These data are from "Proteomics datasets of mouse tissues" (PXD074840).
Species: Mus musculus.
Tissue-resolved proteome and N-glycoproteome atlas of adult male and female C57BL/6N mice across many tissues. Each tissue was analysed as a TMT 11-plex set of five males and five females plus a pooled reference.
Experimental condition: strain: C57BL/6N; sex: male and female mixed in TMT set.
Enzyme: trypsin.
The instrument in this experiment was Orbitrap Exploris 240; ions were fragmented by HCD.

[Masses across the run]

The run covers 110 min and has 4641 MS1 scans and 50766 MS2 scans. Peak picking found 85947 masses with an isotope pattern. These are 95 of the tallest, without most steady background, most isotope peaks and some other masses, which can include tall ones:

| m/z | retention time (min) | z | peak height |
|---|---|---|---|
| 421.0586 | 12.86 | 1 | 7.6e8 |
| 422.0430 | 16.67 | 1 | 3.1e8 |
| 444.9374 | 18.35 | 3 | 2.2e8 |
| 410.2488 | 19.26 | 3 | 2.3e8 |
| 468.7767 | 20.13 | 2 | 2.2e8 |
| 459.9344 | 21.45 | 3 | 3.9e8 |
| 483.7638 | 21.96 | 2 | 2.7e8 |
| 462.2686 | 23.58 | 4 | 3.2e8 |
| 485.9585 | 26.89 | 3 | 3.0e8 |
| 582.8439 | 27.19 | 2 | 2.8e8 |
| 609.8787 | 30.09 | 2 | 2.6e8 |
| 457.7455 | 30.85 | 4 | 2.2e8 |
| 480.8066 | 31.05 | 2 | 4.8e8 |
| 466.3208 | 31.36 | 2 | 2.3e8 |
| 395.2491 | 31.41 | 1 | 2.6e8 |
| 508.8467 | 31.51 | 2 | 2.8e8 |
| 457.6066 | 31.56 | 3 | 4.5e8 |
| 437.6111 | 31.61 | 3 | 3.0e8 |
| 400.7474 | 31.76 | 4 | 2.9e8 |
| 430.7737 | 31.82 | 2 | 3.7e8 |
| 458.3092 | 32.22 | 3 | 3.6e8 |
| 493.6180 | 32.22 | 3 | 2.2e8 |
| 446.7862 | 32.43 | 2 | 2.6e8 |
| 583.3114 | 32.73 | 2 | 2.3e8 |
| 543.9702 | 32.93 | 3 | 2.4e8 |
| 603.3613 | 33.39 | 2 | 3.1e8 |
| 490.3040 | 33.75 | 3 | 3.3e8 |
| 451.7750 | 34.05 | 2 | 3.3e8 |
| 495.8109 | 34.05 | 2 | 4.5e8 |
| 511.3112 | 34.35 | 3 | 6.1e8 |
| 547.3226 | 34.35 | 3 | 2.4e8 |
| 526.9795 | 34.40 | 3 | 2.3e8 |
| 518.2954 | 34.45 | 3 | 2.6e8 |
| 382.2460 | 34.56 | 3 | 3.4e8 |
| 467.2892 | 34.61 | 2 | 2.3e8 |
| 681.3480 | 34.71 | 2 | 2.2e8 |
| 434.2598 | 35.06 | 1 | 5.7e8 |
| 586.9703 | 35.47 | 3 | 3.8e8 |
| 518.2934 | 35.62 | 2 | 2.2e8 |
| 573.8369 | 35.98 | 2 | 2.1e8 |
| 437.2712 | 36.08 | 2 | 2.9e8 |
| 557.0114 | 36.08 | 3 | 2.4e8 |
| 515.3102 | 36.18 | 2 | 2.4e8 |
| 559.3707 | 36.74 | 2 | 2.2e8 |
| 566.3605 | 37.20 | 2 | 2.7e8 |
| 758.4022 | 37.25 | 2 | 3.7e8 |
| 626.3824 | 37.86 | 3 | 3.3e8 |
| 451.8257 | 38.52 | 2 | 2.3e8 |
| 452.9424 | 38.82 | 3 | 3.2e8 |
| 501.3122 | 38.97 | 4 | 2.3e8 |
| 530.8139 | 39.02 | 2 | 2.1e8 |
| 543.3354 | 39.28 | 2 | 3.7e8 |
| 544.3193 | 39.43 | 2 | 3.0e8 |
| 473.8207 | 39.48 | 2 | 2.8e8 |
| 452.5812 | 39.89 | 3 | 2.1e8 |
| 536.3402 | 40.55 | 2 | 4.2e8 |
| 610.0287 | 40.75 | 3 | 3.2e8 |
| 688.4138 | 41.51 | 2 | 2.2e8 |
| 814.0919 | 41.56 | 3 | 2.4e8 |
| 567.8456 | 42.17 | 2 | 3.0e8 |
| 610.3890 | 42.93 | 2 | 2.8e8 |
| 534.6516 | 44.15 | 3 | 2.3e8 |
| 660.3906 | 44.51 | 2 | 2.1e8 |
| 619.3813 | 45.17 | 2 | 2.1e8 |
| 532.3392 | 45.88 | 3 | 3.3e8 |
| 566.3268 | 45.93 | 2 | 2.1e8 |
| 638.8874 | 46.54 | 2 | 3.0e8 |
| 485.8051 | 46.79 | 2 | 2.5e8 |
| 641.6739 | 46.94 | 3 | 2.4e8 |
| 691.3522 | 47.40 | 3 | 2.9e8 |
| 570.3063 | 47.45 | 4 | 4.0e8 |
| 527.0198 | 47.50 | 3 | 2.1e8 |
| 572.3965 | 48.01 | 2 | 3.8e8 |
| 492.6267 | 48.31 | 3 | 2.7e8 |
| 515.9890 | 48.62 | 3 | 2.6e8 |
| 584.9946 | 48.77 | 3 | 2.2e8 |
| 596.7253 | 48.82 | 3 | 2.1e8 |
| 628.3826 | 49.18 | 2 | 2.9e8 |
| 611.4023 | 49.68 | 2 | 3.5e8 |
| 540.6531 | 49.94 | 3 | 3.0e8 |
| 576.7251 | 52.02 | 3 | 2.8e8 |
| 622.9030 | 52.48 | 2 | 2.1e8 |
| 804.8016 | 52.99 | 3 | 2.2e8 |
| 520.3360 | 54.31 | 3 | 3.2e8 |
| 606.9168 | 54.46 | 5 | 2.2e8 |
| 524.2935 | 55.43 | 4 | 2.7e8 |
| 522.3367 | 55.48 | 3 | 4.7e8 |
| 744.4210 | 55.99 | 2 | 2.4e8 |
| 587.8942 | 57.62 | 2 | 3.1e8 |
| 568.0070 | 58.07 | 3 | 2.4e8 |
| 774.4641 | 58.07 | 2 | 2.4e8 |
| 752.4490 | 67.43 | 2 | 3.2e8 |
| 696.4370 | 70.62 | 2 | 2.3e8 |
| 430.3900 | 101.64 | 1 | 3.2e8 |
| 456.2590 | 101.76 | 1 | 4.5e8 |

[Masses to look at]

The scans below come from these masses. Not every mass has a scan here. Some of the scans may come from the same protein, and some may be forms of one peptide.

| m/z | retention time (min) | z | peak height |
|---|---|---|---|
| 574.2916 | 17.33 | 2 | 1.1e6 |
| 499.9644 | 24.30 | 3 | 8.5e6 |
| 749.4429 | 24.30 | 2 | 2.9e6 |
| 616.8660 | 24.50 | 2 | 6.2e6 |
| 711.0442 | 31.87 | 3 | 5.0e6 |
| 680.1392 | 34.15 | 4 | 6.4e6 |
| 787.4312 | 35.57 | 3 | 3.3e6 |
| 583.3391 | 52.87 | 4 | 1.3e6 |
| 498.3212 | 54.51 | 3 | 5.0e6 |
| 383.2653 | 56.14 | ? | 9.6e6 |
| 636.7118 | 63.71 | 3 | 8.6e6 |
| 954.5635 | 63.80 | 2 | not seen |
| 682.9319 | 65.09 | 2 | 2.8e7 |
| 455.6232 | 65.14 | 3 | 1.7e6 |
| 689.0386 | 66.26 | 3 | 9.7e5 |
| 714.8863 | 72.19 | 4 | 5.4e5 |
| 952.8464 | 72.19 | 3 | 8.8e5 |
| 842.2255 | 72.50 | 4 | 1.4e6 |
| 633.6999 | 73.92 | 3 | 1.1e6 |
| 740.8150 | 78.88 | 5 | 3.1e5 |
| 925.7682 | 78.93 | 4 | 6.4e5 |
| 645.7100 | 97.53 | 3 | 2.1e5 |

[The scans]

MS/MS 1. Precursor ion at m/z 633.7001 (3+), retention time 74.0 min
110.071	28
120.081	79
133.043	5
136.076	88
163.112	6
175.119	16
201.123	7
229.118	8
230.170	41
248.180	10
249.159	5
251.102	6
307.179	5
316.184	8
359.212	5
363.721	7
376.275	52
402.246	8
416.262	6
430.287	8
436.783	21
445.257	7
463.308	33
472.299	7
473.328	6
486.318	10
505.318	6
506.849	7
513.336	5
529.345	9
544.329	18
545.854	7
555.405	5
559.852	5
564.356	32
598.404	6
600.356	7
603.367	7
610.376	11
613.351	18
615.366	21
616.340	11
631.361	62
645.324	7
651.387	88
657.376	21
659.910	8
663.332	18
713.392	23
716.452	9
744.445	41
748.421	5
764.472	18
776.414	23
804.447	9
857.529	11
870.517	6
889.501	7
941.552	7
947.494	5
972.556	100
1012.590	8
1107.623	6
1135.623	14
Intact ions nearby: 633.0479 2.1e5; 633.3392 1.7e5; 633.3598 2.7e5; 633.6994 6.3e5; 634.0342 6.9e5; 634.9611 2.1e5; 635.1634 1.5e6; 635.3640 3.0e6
Explained peaks: 376.275 [y1 +K[+229.1629]]; 463.308 [y2 +S]; 564.356 [y3 +T]; 651.387 [y4 +S]; 764.472 [y5 +I]; 430.287 [b2 +[+229.1629]-SI]; 544.329 [b3 +N]; 631.361 [b4 +S]; 744.445 [b5 +I]; 857.529 [b6 +L]; 972.556 [b7 +D]; 1135.623 [b8 +Y]; 613.351 [b4-H2O]; 603.367 [a4]; 716.452 [a5]; 1107.623 [a8]; 201.123 [internal SI]; 229.118 [internal LD]; 136.076 [imm(Y)]; 230.170 [whole tag]
Sequences that fit:
1. [+229.1629]-SINSILDYISTSK[+229.1629] - near certain
From: COP9 signalosome complex subunit 2 (Cops2, P61202)

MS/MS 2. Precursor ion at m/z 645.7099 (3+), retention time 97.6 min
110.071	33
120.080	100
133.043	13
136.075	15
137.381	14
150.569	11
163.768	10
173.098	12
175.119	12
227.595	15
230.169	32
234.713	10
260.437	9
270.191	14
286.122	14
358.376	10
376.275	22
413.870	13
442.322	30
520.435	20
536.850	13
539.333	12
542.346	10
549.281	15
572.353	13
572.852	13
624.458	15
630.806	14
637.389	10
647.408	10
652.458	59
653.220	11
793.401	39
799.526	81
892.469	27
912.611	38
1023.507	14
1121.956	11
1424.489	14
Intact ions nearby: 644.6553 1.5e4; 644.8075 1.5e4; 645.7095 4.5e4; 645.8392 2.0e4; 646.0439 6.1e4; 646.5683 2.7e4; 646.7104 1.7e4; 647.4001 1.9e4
Explained peaks: 175.119 [y1 +R]; 549.281 [y5]; 793.401 [y7 +FP]; 892.469 [y8 +V]; 1023.507 [y9 +M]; 442.322 [b2 +[+229.1629]-VL]; 652.458 [b4 +PL]; 799.526 [b5 +F]; 912.611 [b6 +L]; 286.122 [internal PGM]; 120.080 [imm(F)]; 230.169 [whole tag]
Sequences that fit:
1. [+229.1629]-VLPLFLMVFPGMVSR - near certain
From: Sodium/myo-inositol cotransporter 2 (Slc5a11, Q8K0E3)

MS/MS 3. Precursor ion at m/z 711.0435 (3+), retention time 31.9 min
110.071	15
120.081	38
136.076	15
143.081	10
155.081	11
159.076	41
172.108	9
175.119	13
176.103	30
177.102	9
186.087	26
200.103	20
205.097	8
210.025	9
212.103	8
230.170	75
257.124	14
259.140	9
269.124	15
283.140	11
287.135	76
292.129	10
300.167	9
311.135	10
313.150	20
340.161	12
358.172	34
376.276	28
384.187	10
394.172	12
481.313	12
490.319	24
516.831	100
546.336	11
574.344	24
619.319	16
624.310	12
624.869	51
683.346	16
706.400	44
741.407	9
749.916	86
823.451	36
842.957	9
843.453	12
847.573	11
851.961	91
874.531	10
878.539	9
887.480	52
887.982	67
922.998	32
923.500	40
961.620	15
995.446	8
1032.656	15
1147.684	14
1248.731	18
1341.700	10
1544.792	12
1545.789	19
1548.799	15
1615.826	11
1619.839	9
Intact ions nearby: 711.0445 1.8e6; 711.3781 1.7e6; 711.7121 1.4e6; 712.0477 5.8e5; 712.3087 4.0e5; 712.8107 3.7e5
Explained peaks: 376.276 [y1 +K[+229.1629]]; 490.319 [y2 +N]; 847.573 [y3 +K[+229.1629]]; 961.620 [y4 +N]; 481.313 [y4^2]; 1032.656 [y5 +A]; 516.831 [y5^2]; 1147.684 [y6 +D]; 574.344 [y6^2]; 1248.731 [y7 +T]; 624.869 [y7^2]; 706.400 [y8^2 +Y]; 749.916 [y9^2 +S]; 823.451 [y10^2 +F]; 851.961 [y11^2 +G]; 887.480 [y12^2 +A]; 922.998 [y13^2 +A]; 159.076 [b2 +TG]; 287.135 [b3 +Q]; 358.172 [b4 +A]; 741.407 [y9-NH3^2]; 842.957 [y11-H2O^2]; 843.453 [y11-NH3^2]; 269.124 [b3-H2O]; 340.161 [b4-H2O]; 259.140 [a3]; 143.081 [internal AA]; 172.108 [internal QA-CO]; 177.102 [internal GF-CO]; 186.087 [internal GQ]; 200.103 [internal QA]; 205.097 [internal GF]; 257.124 [internal GQA]; 292.129 [internal GFS]; 120.081 [imm(F)]; 136.076 [imm(Y)]; 230.170 [whole tag]; 887.982 [y12^2 iso1]; 923.500 [y13^2 iso1]
Sequences that fit:
1. TGQAAGFSYTDANK[+229.1629]NK[+229.1629] - near certain
From: Cytochrome c, somatic (Cycs, P62897)

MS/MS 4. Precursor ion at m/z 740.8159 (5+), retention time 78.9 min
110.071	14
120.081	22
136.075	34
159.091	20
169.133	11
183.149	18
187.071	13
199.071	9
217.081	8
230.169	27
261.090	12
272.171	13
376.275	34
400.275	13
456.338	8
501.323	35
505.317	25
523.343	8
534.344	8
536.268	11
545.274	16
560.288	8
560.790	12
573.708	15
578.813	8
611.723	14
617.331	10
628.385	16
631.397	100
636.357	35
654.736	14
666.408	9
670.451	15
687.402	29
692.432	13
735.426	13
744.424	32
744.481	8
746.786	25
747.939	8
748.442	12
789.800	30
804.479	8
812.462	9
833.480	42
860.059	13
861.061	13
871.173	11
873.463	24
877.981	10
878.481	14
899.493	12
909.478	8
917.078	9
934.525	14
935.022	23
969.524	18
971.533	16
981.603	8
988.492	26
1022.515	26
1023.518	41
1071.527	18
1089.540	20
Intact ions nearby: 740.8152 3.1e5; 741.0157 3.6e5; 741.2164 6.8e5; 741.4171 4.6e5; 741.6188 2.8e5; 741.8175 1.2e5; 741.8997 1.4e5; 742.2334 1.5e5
Explained peaks: 376.275 [y1 +K[+229.1629]]; 534.344 [y3 +GT]; 631.397 [y4 +P]; 744.481 [y5 +I]; 860.059 [y9^2]; 573.708 [y9^3]; 917.078 [y10^2 +N]; 611.723 [y10^3]; 981.603 [y11^2 +E]; 654.736 [y11^3]; 692.432 [y12^3 +L]; 746.786 [y13^3 +Y]; 789.800 [y14^3 +E]; 833.480 [y15^3 +M]; 871.173 [y16^3 +L]; 400.275 [b2 +[+229.1629]-GI]; 501.323 [b3 +T]; 687.402 [b4 +W]; 744.424 [b5 +G]; 873.463 [b6 +E]; 988.492 [b7 +D]; 1089.540 [b8 +T]; 1071.527 [b8-H2O]; 187.071 [internal GE]; 199.071 [internal DT-H2O]; 217.081 [internal DT]; 261.090 [internal ME]; 136.075 [imm(Y)]; 159.091 [imm(W)]; 230.169 [whole tag]
Sequences that fit:
1. [+229.1629]-GITWGEDTLMEYLENPK[+229.1629]K[+229.1629]YIPGTK[+229.1629] - near certain
From: Cytochrome c, somatic (Cycs, P62897)

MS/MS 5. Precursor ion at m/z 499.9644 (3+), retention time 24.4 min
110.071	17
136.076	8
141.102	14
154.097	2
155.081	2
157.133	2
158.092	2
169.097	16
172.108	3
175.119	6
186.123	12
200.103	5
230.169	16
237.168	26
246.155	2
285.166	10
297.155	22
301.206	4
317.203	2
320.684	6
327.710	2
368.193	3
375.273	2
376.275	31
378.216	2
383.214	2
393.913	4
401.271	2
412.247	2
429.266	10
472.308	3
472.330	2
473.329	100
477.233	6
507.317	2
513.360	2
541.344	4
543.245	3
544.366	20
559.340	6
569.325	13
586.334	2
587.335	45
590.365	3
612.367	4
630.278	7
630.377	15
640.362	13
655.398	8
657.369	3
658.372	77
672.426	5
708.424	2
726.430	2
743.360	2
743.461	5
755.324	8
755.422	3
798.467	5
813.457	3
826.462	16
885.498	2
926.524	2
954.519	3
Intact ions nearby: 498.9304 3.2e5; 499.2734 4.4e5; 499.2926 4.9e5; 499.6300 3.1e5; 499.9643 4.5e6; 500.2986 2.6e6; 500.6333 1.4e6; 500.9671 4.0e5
Explained peaks: 376.275 [y1 +K[+229.1629]]; 473.329 [y2 +P]; 237.168 [y2^2]; 544.366 [y3 +A]; 672.426 [y4 +Q]; 743.461 [y5 +A]; 301.206 [b1 +[+229.1629]-A]; 429.266 [b2 +Q]; 587.335 [b4 +AS]; 658.372 [b5 +A]; 755.422 [b6 +P]; 826.462 [b7 +A]; 954.519 [b8 +Q]; 655.398 [y4-NH3]; 726.430 [y5-NH3]; 569.325 [b4-H2O]; 640.362 [b5-H2O]; 401.271 [a2]; 472.308 [a3]; 559.340 [a4]; 630.377 [a5]; 798.467 [a7]; 926.524 [a8]; 141.102 [internal AP-CO]; 169.097 [internal AP]; 172.108 [internal QA-CO]; 200.103 [internal QA]; 297.155 [internal PAQ]; 368.193 [internal APAQ]; 230.169 [whole tag]
Sequences that fit:
1. [+229.1629]-AQASAPAQAPK[+229.1629] - near certain
From: Large ribosomal subunit protein eL29 (Rpl29, P47915)

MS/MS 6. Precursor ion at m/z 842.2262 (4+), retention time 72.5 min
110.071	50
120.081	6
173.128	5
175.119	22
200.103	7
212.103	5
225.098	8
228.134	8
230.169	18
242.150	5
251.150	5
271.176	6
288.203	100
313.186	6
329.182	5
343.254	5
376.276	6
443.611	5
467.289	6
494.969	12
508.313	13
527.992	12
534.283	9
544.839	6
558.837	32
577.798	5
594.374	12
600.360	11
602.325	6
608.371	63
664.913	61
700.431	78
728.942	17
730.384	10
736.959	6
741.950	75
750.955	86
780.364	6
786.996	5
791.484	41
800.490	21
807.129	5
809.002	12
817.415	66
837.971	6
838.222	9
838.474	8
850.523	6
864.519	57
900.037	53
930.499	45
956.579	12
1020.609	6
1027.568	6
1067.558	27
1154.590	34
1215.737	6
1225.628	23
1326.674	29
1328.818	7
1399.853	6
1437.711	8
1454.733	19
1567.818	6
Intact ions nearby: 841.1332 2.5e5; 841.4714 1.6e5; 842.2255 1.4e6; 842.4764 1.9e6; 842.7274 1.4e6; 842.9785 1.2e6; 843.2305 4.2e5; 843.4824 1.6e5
Explained peaks: 175.119 [y1 +R]; 288.203 [y2 +L]; 602.325 [y5 +QAD]; 730.384 [y6 +Q]; 817.415 [y7 +S]; 930.499 [y8 +L]; 1067.558 [y9 +H]; 534.283 [y9^2]; 1154.590 [y10 +S]; 577.798 [y10^2]; 1225.628 [y11 +A]; 1326.674 [y12 +T]; 1454.733 [y13 +Q]; 1567.818 [y14 +L]; 343.254 [b1 +[+229.1629]-L]; 508.313 [b5^2]; 558.837 [b6^2 +T]; 1215.737 [b7 +V]; 608.371 [b7^2]; 1328.818 [b8 +L]; 664.913 [b8^2]; 1399.853 [b9 +A]; 700.431 [b9^2]; 750.955 [b10^2 +T]; 800.490 [b11^2 +V]; 864.519 [b12^2 +Q]; 900.037 [b13^2 +A]; 956.579 [b14^2 +L]; 1020.609 [b15^2 +Q]; 271.176 [y2-NH3]; 1437.711 [y13-NH3]; 741.950 [b10-H2O^2]; 791.484 [b11-H2O^2]; 837.971 [parent-NH3^4]; 200.103 [internal QA]; 225.098 [internal SH]; 228.134 [internal VQ]; 242.150 [internal LQ]; 251.150 [internal HL]; 313.186 [internal QAL]; 329.182 [internal TVQ]; 110.071 [imm(H)]; 230.169 [whole tag]; 838.222 [parent-NH3^4 iso1]; 838.474 [parent-NH3^4 iso2]
Sequences that fit:
1. [+229.1629]-LGK[+229.1629]EETVLATVQALQTASHLSQQADLR - near certain
From: Dolichyl-diphosphooligosaccharide--protein glycosyltransferase subunit 2 (Rpn2, Q9DBG6)

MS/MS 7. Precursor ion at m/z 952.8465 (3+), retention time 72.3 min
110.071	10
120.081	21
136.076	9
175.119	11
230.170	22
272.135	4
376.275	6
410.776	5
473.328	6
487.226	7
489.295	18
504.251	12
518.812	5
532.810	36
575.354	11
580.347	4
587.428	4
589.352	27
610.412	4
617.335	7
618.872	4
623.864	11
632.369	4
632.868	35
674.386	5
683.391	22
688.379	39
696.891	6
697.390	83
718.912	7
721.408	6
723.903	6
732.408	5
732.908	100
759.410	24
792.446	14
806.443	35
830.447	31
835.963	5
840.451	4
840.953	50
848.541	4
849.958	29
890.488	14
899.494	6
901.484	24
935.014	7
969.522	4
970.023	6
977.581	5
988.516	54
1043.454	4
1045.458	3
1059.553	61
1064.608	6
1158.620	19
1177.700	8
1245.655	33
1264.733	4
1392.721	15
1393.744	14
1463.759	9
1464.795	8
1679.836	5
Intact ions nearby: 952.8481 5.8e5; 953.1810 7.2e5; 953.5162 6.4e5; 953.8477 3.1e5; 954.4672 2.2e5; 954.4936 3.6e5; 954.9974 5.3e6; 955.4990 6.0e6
Explained peaks: 175.119 [y1 +R]; 504.251 [y4 +SQN]; 617.335 [y5 +L]; 688.379 [y6 +A]; 759.410 [y7 +A]; 830.447 [y8 +A]; 901.484 [y9 +A]; 988.516 [y10 +S]; 1059.553 [y11 +A]; 1158.620 [y12 +V]; 1245.655 [y13 +S]; 1392.721 [y14 +F]; 1463.759 [y15 +A]; 1679.836 [y17 +SE]; 587.428 [b1 +[+229.1629]-K[+229.1629]]; 848.541 [b3 +NF]; 977.581 [b4 +E]; 489.295 [b4^2]; 1064.608 [b5 +S]; 532.810 [b5^2]; 1177.700 [b6 +L]; 589.352 [b6^2]; 1264.733 [b7 +S]; 632.868 [b7^2]; 697.390 [b8^2 +E]; 732.908 [b9^2 +A]; 806.443 [b10^2 +F]; 849.958 [b11^2 +S]; 899.494 [b12^2 +V]; 935.014 [b13^2 +A]; 272.135 [y2-NH3]; 487.226 [y4-NH3]; 580.347 [b6-H2O^2]; 623.864 [b7-H2O^2]; 723.903 [b9-H2O^2]; 840.953 [b11-H2O^2]; 890.488 [b12-H2O^2]; 969.522 [b14-H2O^2]; 120.081 [imm(F)]; 230.170 [whole tag]; 970.023 [b14-H2O^2 iso1]
Sequences that fit:
1. [+229.1629]-K[+229.1629]NFESLSEAFSVASAAAALSQNR - near certain
From: Dolichyl-diphosphooligosaccharide--protein glycosyltransferase subunit 2 (Rpn2, Q9DBG6)

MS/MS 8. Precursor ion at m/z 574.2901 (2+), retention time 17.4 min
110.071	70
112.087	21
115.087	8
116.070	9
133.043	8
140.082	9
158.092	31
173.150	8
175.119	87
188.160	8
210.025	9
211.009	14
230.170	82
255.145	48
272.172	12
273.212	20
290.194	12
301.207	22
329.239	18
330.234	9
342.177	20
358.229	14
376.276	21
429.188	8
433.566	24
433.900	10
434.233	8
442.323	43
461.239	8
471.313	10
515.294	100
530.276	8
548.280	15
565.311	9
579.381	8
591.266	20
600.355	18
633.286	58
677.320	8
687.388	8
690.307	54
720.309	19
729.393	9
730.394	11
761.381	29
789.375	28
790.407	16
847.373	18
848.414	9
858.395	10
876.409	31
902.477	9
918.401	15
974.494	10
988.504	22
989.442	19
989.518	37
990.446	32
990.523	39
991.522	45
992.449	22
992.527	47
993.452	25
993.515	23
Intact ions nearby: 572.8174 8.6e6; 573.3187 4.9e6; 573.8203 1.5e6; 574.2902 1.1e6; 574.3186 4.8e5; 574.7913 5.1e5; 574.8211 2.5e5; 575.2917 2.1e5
Explained peaks: 175.119 [y1 +R]; 272.172 [y2 +P]; 515.294 [y5 +GVS]; 847.373 [y8 +C[+57.0215]GD]; 301.207 [b1 +[+229.1629]-A]; 461.239 [b2 +C[+57.0215]]; 633.286 [b4 +GD]; 690.307 [b5 +G]; 789.375 [b6 +V]; 876.409 [b7 +S]; 158.092 [y1-NH3]; 255.145 [y2-NH3]; 342.177 [y3-NH3]; 858.395 [b7-H2O]; 273.212 [a1]; 761.381 [a6]; 848.414 [a7]; 112.087 [imm(R-NH3)]; 133.043 [imm(C(cam))]; 230.170 [whole tag]
Sequences that fit:
1. [+229.1629]-AC[+57.0215]GDGVSPR - near certain
From: Sodium/myo-inositol cotransporter 2 (Slc5a11, Q8K0E3)

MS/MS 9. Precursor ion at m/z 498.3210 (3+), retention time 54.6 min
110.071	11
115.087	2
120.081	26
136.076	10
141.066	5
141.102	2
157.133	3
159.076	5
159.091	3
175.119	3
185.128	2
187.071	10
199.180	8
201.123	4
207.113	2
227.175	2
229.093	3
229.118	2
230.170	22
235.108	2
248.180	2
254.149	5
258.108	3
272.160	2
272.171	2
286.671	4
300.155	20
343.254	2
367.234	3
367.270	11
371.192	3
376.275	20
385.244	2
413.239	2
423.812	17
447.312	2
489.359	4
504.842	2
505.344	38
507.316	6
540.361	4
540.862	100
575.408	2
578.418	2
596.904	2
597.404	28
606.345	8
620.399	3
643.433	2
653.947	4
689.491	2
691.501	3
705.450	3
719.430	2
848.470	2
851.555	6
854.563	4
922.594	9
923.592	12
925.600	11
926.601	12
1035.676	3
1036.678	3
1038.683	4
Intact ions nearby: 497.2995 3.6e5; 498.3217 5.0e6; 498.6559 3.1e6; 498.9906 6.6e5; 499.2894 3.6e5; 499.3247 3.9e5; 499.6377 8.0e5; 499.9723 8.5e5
Explained peaks: 376.275 [y1 +K[+229.1629]]; 367.270 [y2^2 +K[+229.1629]]; 423.812 [y3^2 +L]; 505.344 [y4^2 +Y]; 540.862 [y5^2 +A]; 597.404 [y6^2 +I]; 653.947 [y7^2 +L]; 187.071 [b2 +AD]; 300.155 [b3 +L]; 413.239 [b4 +I]; 159.076 [a2]; 272.160 [a3]; 385.244 [a4]; 157.133 [internal IA-CO]; 185.128 [internal IA]; 199.180 [internal LI-CO]; 201.123 [internal DL-CO]; 207.113 [internal AY-CO]; 227.175 [internal LI]; 229.118 [internal DL]; 235.108 [internal AY]; 705.450 [internal AYLK[+229.1629]]; 136.076 [imm(Y)]; 230.170 [whole tag]
Sequences that fit:
1. ADLIAYLK[+229.1629]K[+229.1629] - near certain
From: Cytochrome c, somatic (Cycs, P62897)

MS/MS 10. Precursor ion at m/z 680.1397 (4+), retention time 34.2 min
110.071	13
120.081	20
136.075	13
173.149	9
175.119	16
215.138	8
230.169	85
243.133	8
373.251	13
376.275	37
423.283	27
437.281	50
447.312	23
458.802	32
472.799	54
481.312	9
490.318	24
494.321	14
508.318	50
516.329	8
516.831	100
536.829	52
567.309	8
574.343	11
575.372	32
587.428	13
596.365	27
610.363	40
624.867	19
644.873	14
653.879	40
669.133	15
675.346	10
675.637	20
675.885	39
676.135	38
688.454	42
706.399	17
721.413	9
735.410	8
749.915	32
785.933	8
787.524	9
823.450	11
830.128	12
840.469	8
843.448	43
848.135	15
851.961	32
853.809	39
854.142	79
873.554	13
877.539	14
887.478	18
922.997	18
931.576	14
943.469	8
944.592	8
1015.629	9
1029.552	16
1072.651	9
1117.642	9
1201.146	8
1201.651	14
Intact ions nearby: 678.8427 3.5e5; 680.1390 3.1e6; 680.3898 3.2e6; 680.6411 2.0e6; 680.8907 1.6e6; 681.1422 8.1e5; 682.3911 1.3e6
Relative to scan 3, this peptide measures about 586.42 Da heavier. The peaks in common include that scan's y6^2, y7^2, y8^2, y9^2, y10^2, y11^2, y12^2 and y13^2. Moved by the same mass: that scan's b3 to 873.554 (b4 here), b4 to 944.592 (b5 here).
Explained peaks: 376.275 [y1 +K[+229.1629]]; 490.318 [y2 +N]; 481.312 [y4^2 +NK[+229.1629]]; 516.831 [y5^2 +A]; 574.343 [y6^2 +D]; 624.867 [y7^2 +T]; 706.399 [y8^2 +Y]; 749.915 [y9^2 +S]; 823.450 [y10^2 +F]; 851.961 [y11^2 +G]; 887.478 [y12^2 +A]; 922.997 [y13^2 +A]; 587.428 [b1 +[+229.1629]-K[+229.1629]]; 373.251 [b3^2 +TG]; 873.554 [b4 +Q]; 437.281 [b4^2]; 944.592 [b5 +A]; 472.799 [b5^2]; 1015.629 [b6 +A]; 508.318 [b6^2]; 1072.651 [b7 +G]; 536.829 [b7^2]; 610.363 [b8^2 +F]; 653.879 [b9^2 +S]; 735.410 [b10^2 +Y]; 785.933 [b11^2 +T]; 843.448 [b12^2 +D]; 644.873 [b9-H2O^2]; 675.637 [parent-H2O^4]; 675.885 [parent-NH3^4]; 120.081 [imm(F)]; 136.075 [imm(Y)]; 230.169 [whole tag]; 676.135 [parent-NH3^4 iso1]
Sequences that fit:
1. [+229.1629]-K[+229.1629]TGQAAGFSYTDANK[+229.1629]NK[+229.1629] - near certain
From: Cytochrome c, somatic (Cycs, P62897)

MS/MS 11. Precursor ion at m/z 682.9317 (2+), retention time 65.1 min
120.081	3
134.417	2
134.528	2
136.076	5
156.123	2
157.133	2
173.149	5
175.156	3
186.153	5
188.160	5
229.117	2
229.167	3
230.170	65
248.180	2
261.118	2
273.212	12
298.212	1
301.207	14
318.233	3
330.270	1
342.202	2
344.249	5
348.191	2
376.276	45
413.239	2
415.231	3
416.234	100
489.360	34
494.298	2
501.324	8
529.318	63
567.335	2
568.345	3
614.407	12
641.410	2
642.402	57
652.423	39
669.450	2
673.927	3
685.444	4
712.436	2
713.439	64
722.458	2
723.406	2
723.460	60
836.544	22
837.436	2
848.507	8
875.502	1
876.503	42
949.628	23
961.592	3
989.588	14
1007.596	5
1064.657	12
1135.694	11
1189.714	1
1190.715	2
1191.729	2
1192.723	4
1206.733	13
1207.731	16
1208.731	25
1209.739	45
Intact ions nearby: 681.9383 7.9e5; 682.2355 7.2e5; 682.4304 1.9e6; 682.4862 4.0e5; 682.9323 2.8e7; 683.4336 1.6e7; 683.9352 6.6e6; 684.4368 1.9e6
Explained peaks: 376.276 [y1 +K[+229.1629]]; 489.360 [y2 +L]; 652.423 [y3 +Y]; 723.460 [y4 +A]; 836.544 [y5 +I]; 949.628 [y6 +L]; 1064.657 [y7 +D]; 301.207 [b1 +[+229.1629]-A]; 416.234 [b2 +D]; 529.318 [b3 +L]; 642.402 [b4 +I]; 713.439 [b5 +A]; 876.503 [b6 +Y]; 989.588 [b7 +L]; 273.212 [a1]; 501.324 [a3]; 614.407 [a4]; 685.444 [a5]; 848.507 [a6]; 961.592 [a7]; 673.927 [parent-H2O^2]; 229.117 [internal DL]; 298.212 [internal LIA]; 342.202 [internal DLI]; 348.191 [internal IAY]; 413.239 [internal DLIA]; 136.076 [imm(Y)]; 230.170 [whole tag]
Sequences that fit:
1. [+229.1629]-ADLIAYLK[+229.1629] - near certain
From: Cytochrome c, somatic (Cycs, P62897)

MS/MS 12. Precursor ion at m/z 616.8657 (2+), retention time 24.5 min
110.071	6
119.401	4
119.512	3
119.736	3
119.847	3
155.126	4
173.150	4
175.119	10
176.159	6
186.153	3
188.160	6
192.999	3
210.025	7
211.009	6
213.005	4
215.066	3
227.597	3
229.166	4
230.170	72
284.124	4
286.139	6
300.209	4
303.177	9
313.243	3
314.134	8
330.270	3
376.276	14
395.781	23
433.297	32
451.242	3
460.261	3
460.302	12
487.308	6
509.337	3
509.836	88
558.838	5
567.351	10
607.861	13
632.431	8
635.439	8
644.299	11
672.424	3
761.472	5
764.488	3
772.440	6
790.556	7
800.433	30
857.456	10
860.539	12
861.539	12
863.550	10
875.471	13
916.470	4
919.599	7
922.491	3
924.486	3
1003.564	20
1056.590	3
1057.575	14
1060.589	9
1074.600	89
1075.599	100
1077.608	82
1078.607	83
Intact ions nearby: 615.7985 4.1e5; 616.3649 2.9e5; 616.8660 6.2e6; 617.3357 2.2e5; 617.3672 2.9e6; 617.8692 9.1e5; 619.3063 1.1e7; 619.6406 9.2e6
Explained peaks: 376.276 [y1 +K[+229.1629]]; 433.297 [y2 +G]; 790.556 [y3 +K[+229.1629]]; 919.599 [y4 +E]; 460.302 [y4^2]; 509.836 [y5^2 +V]; 567.351 [y6^2 +D]; 215.066 [b2 +[+42.0106]-GD]; 314.134 [b3 +V]; 800.433 [b5 +EK[+229.1629]]; 857.456 [b6 +G]; 558.838 [y6-NH3^2]; 286.139 [a3]; 772.440 [a5]; 607.861 [parent-H2O^2]; 230.170 [whole tag]
Sequences that fit:
1. [+42.0106]-GDVEK[+229.1629]GK[+229.1629] - near certain
From: Cytochrome c, somatic (Cycs, P62897)

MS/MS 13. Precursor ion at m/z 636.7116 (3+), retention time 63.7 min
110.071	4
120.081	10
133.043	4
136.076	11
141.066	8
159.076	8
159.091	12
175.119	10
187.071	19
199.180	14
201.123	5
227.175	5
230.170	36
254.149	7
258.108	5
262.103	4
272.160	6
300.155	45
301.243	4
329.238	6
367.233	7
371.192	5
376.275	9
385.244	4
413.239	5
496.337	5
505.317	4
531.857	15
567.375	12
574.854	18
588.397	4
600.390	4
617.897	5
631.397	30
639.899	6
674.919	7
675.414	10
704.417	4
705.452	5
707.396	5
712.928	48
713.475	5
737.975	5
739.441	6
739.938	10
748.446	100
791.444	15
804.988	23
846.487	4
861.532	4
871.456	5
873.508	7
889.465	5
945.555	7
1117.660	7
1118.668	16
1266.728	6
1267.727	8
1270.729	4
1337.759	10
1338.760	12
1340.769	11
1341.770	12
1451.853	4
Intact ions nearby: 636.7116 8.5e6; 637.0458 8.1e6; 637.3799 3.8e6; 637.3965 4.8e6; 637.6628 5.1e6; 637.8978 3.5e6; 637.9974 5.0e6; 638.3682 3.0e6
Relative to scan 9, this peptide measures about 415.17 Da heavier. Recurring here: scan 9's b2, b3 and b4. Shifted by that mass, divided by the ion's charge: scan 9's y1 to 791.444 (y5 here), y2^2 to 574.854 (y6^2 here), y3^2 to 631.397 (y7^2 here), y4^2 to 712.928 (y8^2 here), y5^2 to 748.446 (y9^2 here).
Explained peaks: 262.103 [y2 +NE]; 791.444 [y5 +K[+229.1629]AT]; 574.854 [y6^2 +K[+229.1629]]; 631.397 [y7^2 +L]; 712.928 [y8^2 +Y]; 748.446 [y9^2 +A]; 804.988 [y10^2 +I]; 861.532 [y11^2 +L]; 187.071 [b2 +AD]; 300.155 [b3 +L]; 413.239 [b4 +I]; 737.975 [b9^2]; 704.417 [y8-NH3^2]; 739.441 [y9-H2O^2]; 739.938 [y9-NH3^2]; 159.076 [a2]; 272.160 [a3]; 385.244 [a4]; 199.180 [internal LI-CO]; 227.175 [internal LI]; 705.452 [internal AYLK[+229.1629]]; 136.076 [imm(Y)]; 230.170 [whole tag]
Sequences that fit:
1. ADLIAYLK[+229.1629]K[+229.1629]ATNE - near certain
From: Cytochrome c, somatic (Cycs, P62897)

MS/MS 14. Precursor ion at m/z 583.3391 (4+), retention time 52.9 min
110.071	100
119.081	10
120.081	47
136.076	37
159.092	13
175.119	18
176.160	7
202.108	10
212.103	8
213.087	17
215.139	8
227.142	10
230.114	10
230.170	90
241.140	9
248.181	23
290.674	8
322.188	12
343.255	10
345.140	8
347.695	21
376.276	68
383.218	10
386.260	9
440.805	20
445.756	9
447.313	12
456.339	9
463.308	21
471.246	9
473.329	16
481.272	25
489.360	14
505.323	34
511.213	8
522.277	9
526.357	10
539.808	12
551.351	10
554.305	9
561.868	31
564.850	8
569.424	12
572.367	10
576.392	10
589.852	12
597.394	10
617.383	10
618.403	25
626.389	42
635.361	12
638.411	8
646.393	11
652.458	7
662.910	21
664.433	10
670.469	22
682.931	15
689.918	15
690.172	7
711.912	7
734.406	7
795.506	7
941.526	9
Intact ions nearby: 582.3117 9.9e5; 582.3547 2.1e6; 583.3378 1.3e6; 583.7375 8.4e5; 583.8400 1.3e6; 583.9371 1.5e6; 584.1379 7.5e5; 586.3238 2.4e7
Explained peaks: no assignments
Sequences that fit: unassigned

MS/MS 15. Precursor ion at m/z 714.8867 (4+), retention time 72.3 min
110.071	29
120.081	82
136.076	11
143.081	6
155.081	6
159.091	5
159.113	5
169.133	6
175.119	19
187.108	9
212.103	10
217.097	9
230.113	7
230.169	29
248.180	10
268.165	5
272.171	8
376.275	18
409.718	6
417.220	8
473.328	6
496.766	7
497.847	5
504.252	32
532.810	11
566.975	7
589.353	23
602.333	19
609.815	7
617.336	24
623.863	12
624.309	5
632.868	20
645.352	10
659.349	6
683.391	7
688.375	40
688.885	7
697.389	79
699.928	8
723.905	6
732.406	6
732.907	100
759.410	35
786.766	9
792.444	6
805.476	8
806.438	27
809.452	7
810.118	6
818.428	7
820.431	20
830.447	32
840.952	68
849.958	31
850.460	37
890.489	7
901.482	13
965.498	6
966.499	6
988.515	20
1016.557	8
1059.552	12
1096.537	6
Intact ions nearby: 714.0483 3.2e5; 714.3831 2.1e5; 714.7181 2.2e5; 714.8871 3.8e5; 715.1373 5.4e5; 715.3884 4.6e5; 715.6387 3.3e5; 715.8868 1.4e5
The same neutral mass as scan 7, at another charge and at about the same time. Shared peaks include that scan's y4, y5, y6, y7, y8, y9, y10 and y11.
Explained peaks: 175.119 [y1 +R]; 417.220 [y3 +QN]; 504.252 [y4 +S]; 617.336 [y5 +L]; 688.375 [y6 +A]; 759.410 [y7 +A]; 830.447 [y8 +A]; 901.482 [y9 +A]; 988.515 [y10 +S]; 1059.552 [y11 +A]; 532.810 [b5^2]; 589.353 [b6^2 +L]; 632.868 [b7^2 +S]; 697.389 [b8^2 +E]; 732.907 [b9^2 +A]; 806.438 [b10^2 +F]; 849.958 [b11^2 +S]; 623.863 [b7-H2O^2]; 723.905 [b9-H2O^2]; 840.952 [b11-H2O^2]; 890.489 [b12-H2O^2]; 143.081 [internal AA]; 159.113 [internal SV-CO]; 187.108 [internal SV]; 212.103 [internal ASA-H2O]; 230.113 [internal ASA]; 120.081 [imm(F)]; 230.169 [whole tag]; 850.460 [b11^2 iso1]
Sequences that fit:
1. [+229.1629]-K[+229.1629]NFESLSEAFSVASAAAALSQNR - near certain
From: Dolichyl-diphosphooligosaccharide--protein glycosyltransferase subunit 2 (Rpn2, Q9DBG6)
Probable second peptide in the scan: [+229.1629]-LAM[+15.9949]QEFMILPVGASSFR/3 at m/z 714.71, with 624.309 [y6]; 818.428 [b5]; 820.431 [y8]; 965.498 [b6]; 1096.537 [b7]

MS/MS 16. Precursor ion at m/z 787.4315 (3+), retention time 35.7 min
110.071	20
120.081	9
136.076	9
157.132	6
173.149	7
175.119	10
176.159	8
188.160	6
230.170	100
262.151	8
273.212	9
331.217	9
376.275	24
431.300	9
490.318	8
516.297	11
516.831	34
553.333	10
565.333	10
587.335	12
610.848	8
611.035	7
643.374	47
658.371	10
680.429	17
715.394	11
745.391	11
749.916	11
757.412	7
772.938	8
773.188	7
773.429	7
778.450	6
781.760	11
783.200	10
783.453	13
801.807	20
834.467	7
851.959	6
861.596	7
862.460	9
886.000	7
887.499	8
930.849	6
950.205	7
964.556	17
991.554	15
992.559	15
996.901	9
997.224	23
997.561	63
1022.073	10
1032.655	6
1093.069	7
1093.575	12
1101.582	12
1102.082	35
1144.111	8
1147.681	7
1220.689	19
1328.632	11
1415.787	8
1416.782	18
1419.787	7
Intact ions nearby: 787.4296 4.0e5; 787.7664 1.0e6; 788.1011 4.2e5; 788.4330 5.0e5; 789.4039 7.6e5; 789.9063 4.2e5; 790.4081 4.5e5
Compared with scan 3, the neutral mass is about 229.16 Da heavier. Shared peaks include scan 3's y1, y2, y5, y5^2, y6, y9^2 and y11^2. Moved by the same mass: scan 3's b3 to 516.297, b4 to 587.335.
Explained peaks: 376.275 [y1 +K[+229.1629]]; 490.318 [y2 +N]; 1032.655 [y5 +ANK[+229.1629]]; 516.831 [y5^2]; 1147.681 [y6 +D]; 749.916 [y9^2 +SYT]; 851.959 [y11^2 +GF]; 331.217 [b1 +[+229.1629]-T]; 516.297 [b3 +GQ]; 587.335 [b4 +A]; 658.371 [b5 +A]; 715.394 [b6 +G]; 862.460 [b7 +F]; 1328.632 [b11]; 834.467 [a7]; 781.760 [parent-NH3^3]; 120.081 [imm(F)]; 136.076 [imm(Y)]; 230.170 [whole tag]
Sequences that fit:
1. [+229.1629]-TGQAAGFSYTDANK[+229.1629]NK[+229.1629] - near certain
From: Cytochrome c, somatic (Cycs, P62897)

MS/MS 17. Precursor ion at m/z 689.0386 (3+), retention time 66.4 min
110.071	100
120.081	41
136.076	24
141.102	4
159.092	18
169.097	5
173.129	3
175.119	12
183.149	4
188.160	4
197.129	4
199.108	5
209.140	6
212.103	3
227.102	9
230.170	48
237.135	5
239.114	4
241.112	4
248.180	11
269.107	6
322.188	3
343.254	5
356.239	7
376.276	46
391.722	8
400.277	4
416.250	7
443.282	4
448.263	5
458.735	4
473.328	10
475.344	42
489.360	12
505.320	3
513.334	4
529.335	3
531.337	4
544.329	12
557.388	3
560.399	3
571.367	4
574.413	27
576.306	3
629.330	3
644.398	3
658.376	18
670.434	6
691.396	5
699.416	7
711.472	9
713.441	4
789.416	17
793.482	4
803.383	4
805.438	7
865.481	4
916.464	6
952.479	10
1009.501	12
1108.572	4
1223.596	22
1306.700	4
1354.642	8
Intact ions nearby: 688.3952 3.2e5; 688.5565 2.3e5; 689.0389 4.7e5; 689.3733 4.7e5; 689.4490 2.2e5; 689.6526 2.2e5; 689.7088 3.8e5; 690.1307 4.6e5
Explained peaks: 376.276 [y1 +K[+229.1629]]; 475.344 [y2 +V]; 574.413 [y3 +V]; 711.472 [y4 +H]; 356.239 [y4^2]; 416.250 [b1 +[+229.1629]-W]; 529.335 [b2 +L]; 658.376 [b3 +E]; 789.416 [b4 +M]; 952.479 [b5 +Y]; 1009.501 [b6 +G]; 1108.572 [b7 +V]; 1223.596 [b8 +D]; 1354.642 [b9 +M]; 557.388 [y3-NH3]; 209.140 [internal HV-CO]; 237.135 [internal HV]; 241.112 [internal MH-CO]; 269.107 [internal MH]; 110.071 [imm(H)]; 136.076 [imm(Y)]; 159.092 [imm(W)]; 230.170 [whole tag]
Sequences that fit:
1. [+229.1629]-WLEMYGVDMHVVK[+229.1629] - near certain
From: Band 4.1-like protein 5 (Epb41l5, Q8BGS1)
Probable second peptide in the scan: [+229.1629]-AAATFNPELITHILDGSPENTRR/4 at m/z 688.87, with 175.119 [y1]; 443.282 [b3]; 544.329 [b4]; 691.396 [b5]; 805.438 [b6]; 916.464 [y8]

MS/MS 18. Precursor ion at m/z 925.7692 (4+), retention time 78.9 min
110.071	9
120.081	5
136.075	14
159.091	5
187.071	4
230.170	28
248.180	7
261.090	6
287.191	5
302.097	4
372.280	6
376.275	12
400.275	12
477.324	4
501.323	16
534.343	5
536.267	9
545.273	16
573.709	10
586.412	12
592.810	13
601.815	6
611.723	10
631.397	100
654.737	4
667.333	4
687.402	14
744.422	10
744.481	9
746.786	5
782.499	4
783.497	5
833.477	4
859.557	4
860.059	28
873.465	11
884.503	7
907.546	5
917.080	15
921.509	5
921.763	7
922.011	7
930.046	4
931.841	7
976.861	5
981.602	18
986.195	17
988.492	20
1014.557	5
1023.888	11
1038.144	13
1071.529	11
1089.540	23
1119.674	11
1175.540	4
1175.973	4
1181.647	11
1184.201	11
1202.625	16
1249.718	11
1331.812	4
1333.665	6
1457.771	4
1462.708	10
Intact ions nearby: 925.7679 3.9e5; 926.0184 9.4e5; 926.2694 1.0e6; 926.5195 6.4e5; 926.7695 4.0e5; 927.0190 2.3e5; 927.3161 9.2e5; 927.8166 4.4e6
The same neutral mass as scan 4, at another charge and at about the same time. Shared peaks include scan 4's y9^2, y9^3, y10^2, y10^3, y11^2, y11^3, y13^3 and y15^3.
Explained peaks: 376.275 [y1 +K[+229.1629]]; 477.324 [y2 +T]; 534.343 [y3 +G]; 631.397 [y4 +P]; 744.481 [y5 +I]; 907.546 [y6 +Y]; 860.059 [y9^2 +PK[+229.1629]K[+229.1629]]; 573.709 [y9^3]; 917.080 [y10^2 +N]; 611.723 [y10^3]; 981.602 [y11^2 +E]; 654.737 [y11^3]; 1038.144 [y12^2 +L]; 1119.674 [y13^2 +Y]; 746.786 [y13^3]; 1184.201 [y14^2 +E]; 1249.718 [y15^2 +M]; 833.477 [y15^3]; 287.191 [b1 +[+229.1629]-G]; 400.275 [b2 +I]; 501.323 [b3 +T]; 687.402 [b4 +W]; 744.422 [b5 +G]; 873.465 [b6 +E]; 988.492 [b7 +D]; 1089.540 [b8 +T]; 1202.625 [b9 +L]; 1333.665 [b10 +M]; 1462.708 [b11 +E]; 931.841 [b18^3]; 986.195 [b19^3 +Y]; 1023.888 [b20^3 +I]; 1071.529 [b8-H2O]; 372.280 [a2]; 921.509 [parent-NH3^4]; 187.071 [internal GE]; 261.090 [internal ME]; 302.097 [internal GED]; 136.075 [imm(Y)]; 159.091 [imm(W)]; 230.170 [whole tag]; 921.763 [parent-NH3^4 iso1]; 922.011 [parent-NH3^4 iso2]
Sequences that fit:
1. [+229.1629]-GITWGEDTLMEYLENPK[+229.1629]K[+229.1629]YIPGTK[+229.1629] - near certain
From: Cytochrome c, somatic (Cycs, P62897)

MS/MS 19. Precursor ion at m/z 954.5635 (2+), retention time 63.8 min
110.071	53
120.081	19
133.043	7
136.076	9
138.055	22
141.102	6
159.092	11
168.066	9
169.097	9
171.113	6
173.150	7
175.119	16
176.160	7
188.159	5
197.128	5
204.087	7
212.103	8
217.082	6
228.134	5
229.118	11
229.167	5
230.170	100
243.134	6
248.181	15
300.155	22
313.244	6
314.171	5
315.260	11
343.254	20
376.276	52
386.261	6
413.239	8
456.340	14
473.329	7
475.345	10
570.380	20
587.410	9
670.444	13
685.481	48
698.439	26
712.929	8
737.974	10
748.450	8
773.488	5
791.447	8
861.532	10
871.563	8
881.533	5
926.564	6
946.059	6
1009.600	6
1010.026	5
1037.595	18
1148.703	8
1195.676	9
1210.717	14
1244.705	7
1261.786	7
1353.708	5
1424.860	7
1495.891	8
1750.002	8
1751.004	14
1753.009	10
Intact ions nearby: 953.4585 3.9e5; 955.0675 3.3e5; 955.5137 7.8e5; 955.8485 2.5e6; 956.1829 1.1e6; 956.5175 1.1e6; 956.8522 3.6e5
Same neutral mass as scan 13, in a different charge state and at about the same time. The peaks in common include that scan's b3, b4, b9^2, y5, y8^2, y9^2 and y11^2.
Explained peaks: 791.447 [y5]; 1148.703 [y6 +K[+229.1629]]; 1261.786 [y7 +L]; 1424.860 [y8 +Y]; 712.929 [y8^2]; 1495.891 [y9 +A]; 748.450 [y9^2]; 861.532 [y11^2 +LI]; 300.155 [b3 +ADL]; 413.239 [b4 +I]; 737.974 [b9^2]; 773.488 [b10^2 +A]; 946.059 [parent-NH3^2]; 136.076 [imm(Y)]; 230.170 [whole tag]
Sequences that fit:
1. ADLIAYLK[+229.1629]K[+229.1629]ATNE - very likely
From: Cytochrome c, somatic (Cycs, P62897)

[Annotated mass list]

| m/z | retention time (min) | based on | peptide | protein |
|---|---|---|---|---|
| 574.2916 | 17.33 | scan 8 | [+229.1629]-AC[+57.0215]GDGVSPR | Slc5a11 |
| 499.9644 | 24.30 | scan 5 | [+229.1629]-AQASAPAQAPK[+229.1629] | Rpl29 |
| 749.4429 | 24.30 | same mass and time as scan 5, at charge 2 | [+229.1629]-AQASAPAQAPK[+229.1629] | Rpl29 |
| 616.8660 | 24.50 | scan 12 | [+42.0106]-GDVEK[+229.1629]GK[+229.1629] | Cycs |
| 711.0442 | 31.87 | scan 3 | TGQAAGFSYTDANK[+229.1629]NK[+229.1629] | Cycs |
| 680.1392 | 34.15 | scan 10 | [+229.1629]-K[+229.1629]TGQAAGFSYTDANK[+229.1629]NK[+229.1629] | Cycs |
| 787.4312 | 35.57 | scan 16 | [+229.1629]-TGQAAGFSYTDANK[+229.1629]NK[+229.1629] | Cycs |
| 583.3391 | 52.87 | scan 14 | no label | - |
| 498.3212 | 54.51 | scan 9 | ADLIAYLK[+229.1629]K[+229.1629] | Cycs |
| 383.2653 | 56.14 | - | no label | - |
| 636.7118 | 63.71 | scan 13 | ADLIAYLK[+229.1629]K[+229.1629]ATNE | Cycs |
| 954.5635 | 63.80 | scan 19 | ADLIAYLK[+229.1629]K[+229.1629]ATNE | Cycs |
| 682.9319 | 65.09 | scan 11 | [+229.1629]-ADLIAYLK[+229.1629] | Cycs |
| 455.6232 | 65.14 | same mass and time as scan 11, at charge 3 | [+229.1629]-ADLIAYLK[+229.1629] | Cycs |
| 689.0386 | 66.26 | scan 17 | [+229.1629]-WLEMYGVDMHVVK[+229.1629] | Epb41l5 |
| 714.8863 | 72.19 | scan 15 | [+229.1629]-K[+229.1629]NFESLSEAFSVASAAAALSQNR | Rpn2 |
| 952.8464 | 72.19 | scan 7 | [+229.1629]-K[+229.1629]NFESLSEAFSVASAAAALSQNR | Rpn2 |
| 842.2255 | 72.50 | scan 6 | [+229.1629]-LGK[+229.1629]EETVLATVQALQTASHLSQQADLR | Rpn2 |
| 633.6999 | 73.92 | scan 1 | [+229.1629]-SINSILDYISTSK[+229.1629] | Cops2 |
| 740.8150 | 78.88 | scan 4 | [+229.1629]-GITWGEDTLMEYLENPK[+229.1629]K[+229.1629]YIPGTK[+229.1629] | Cycs |
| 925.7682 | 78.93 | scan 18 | [+229.1629]-GITWGEDTLMEYLENPK[+229.1629]K[+229.1629]YIPGTK[+229.1629] | Cycs |
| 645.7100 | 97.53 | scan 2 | [+229.1629]-VLPLFLMVFPGMVSR | Slc5a11 |

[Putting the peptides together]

- Scans 2 and 8: 2 peptides of Sodium/myo-inositol cotransporter 2 (Slc5a11, Q8K0E3). These scans cover residues 317-331 and 604-612 of its 673 residues.
- Scans 3, 4, 9, 10, 11, 12, 13, 16, 18 and 19: 7 peptides of Cytochrome c, somatic (Cycs, P62897). These scans cover residues 2-8, 40-80 and 93-105 of its 105 residues.
- Scans 6, 7 and 15: 2 peptides of Dolichyl-diphosphooligosaccharide--protein glycosyltransferase subunit 2 (Rpn2, Q9DBG6). These scans cover residues 152-178 and 244-266 of its 631 residues.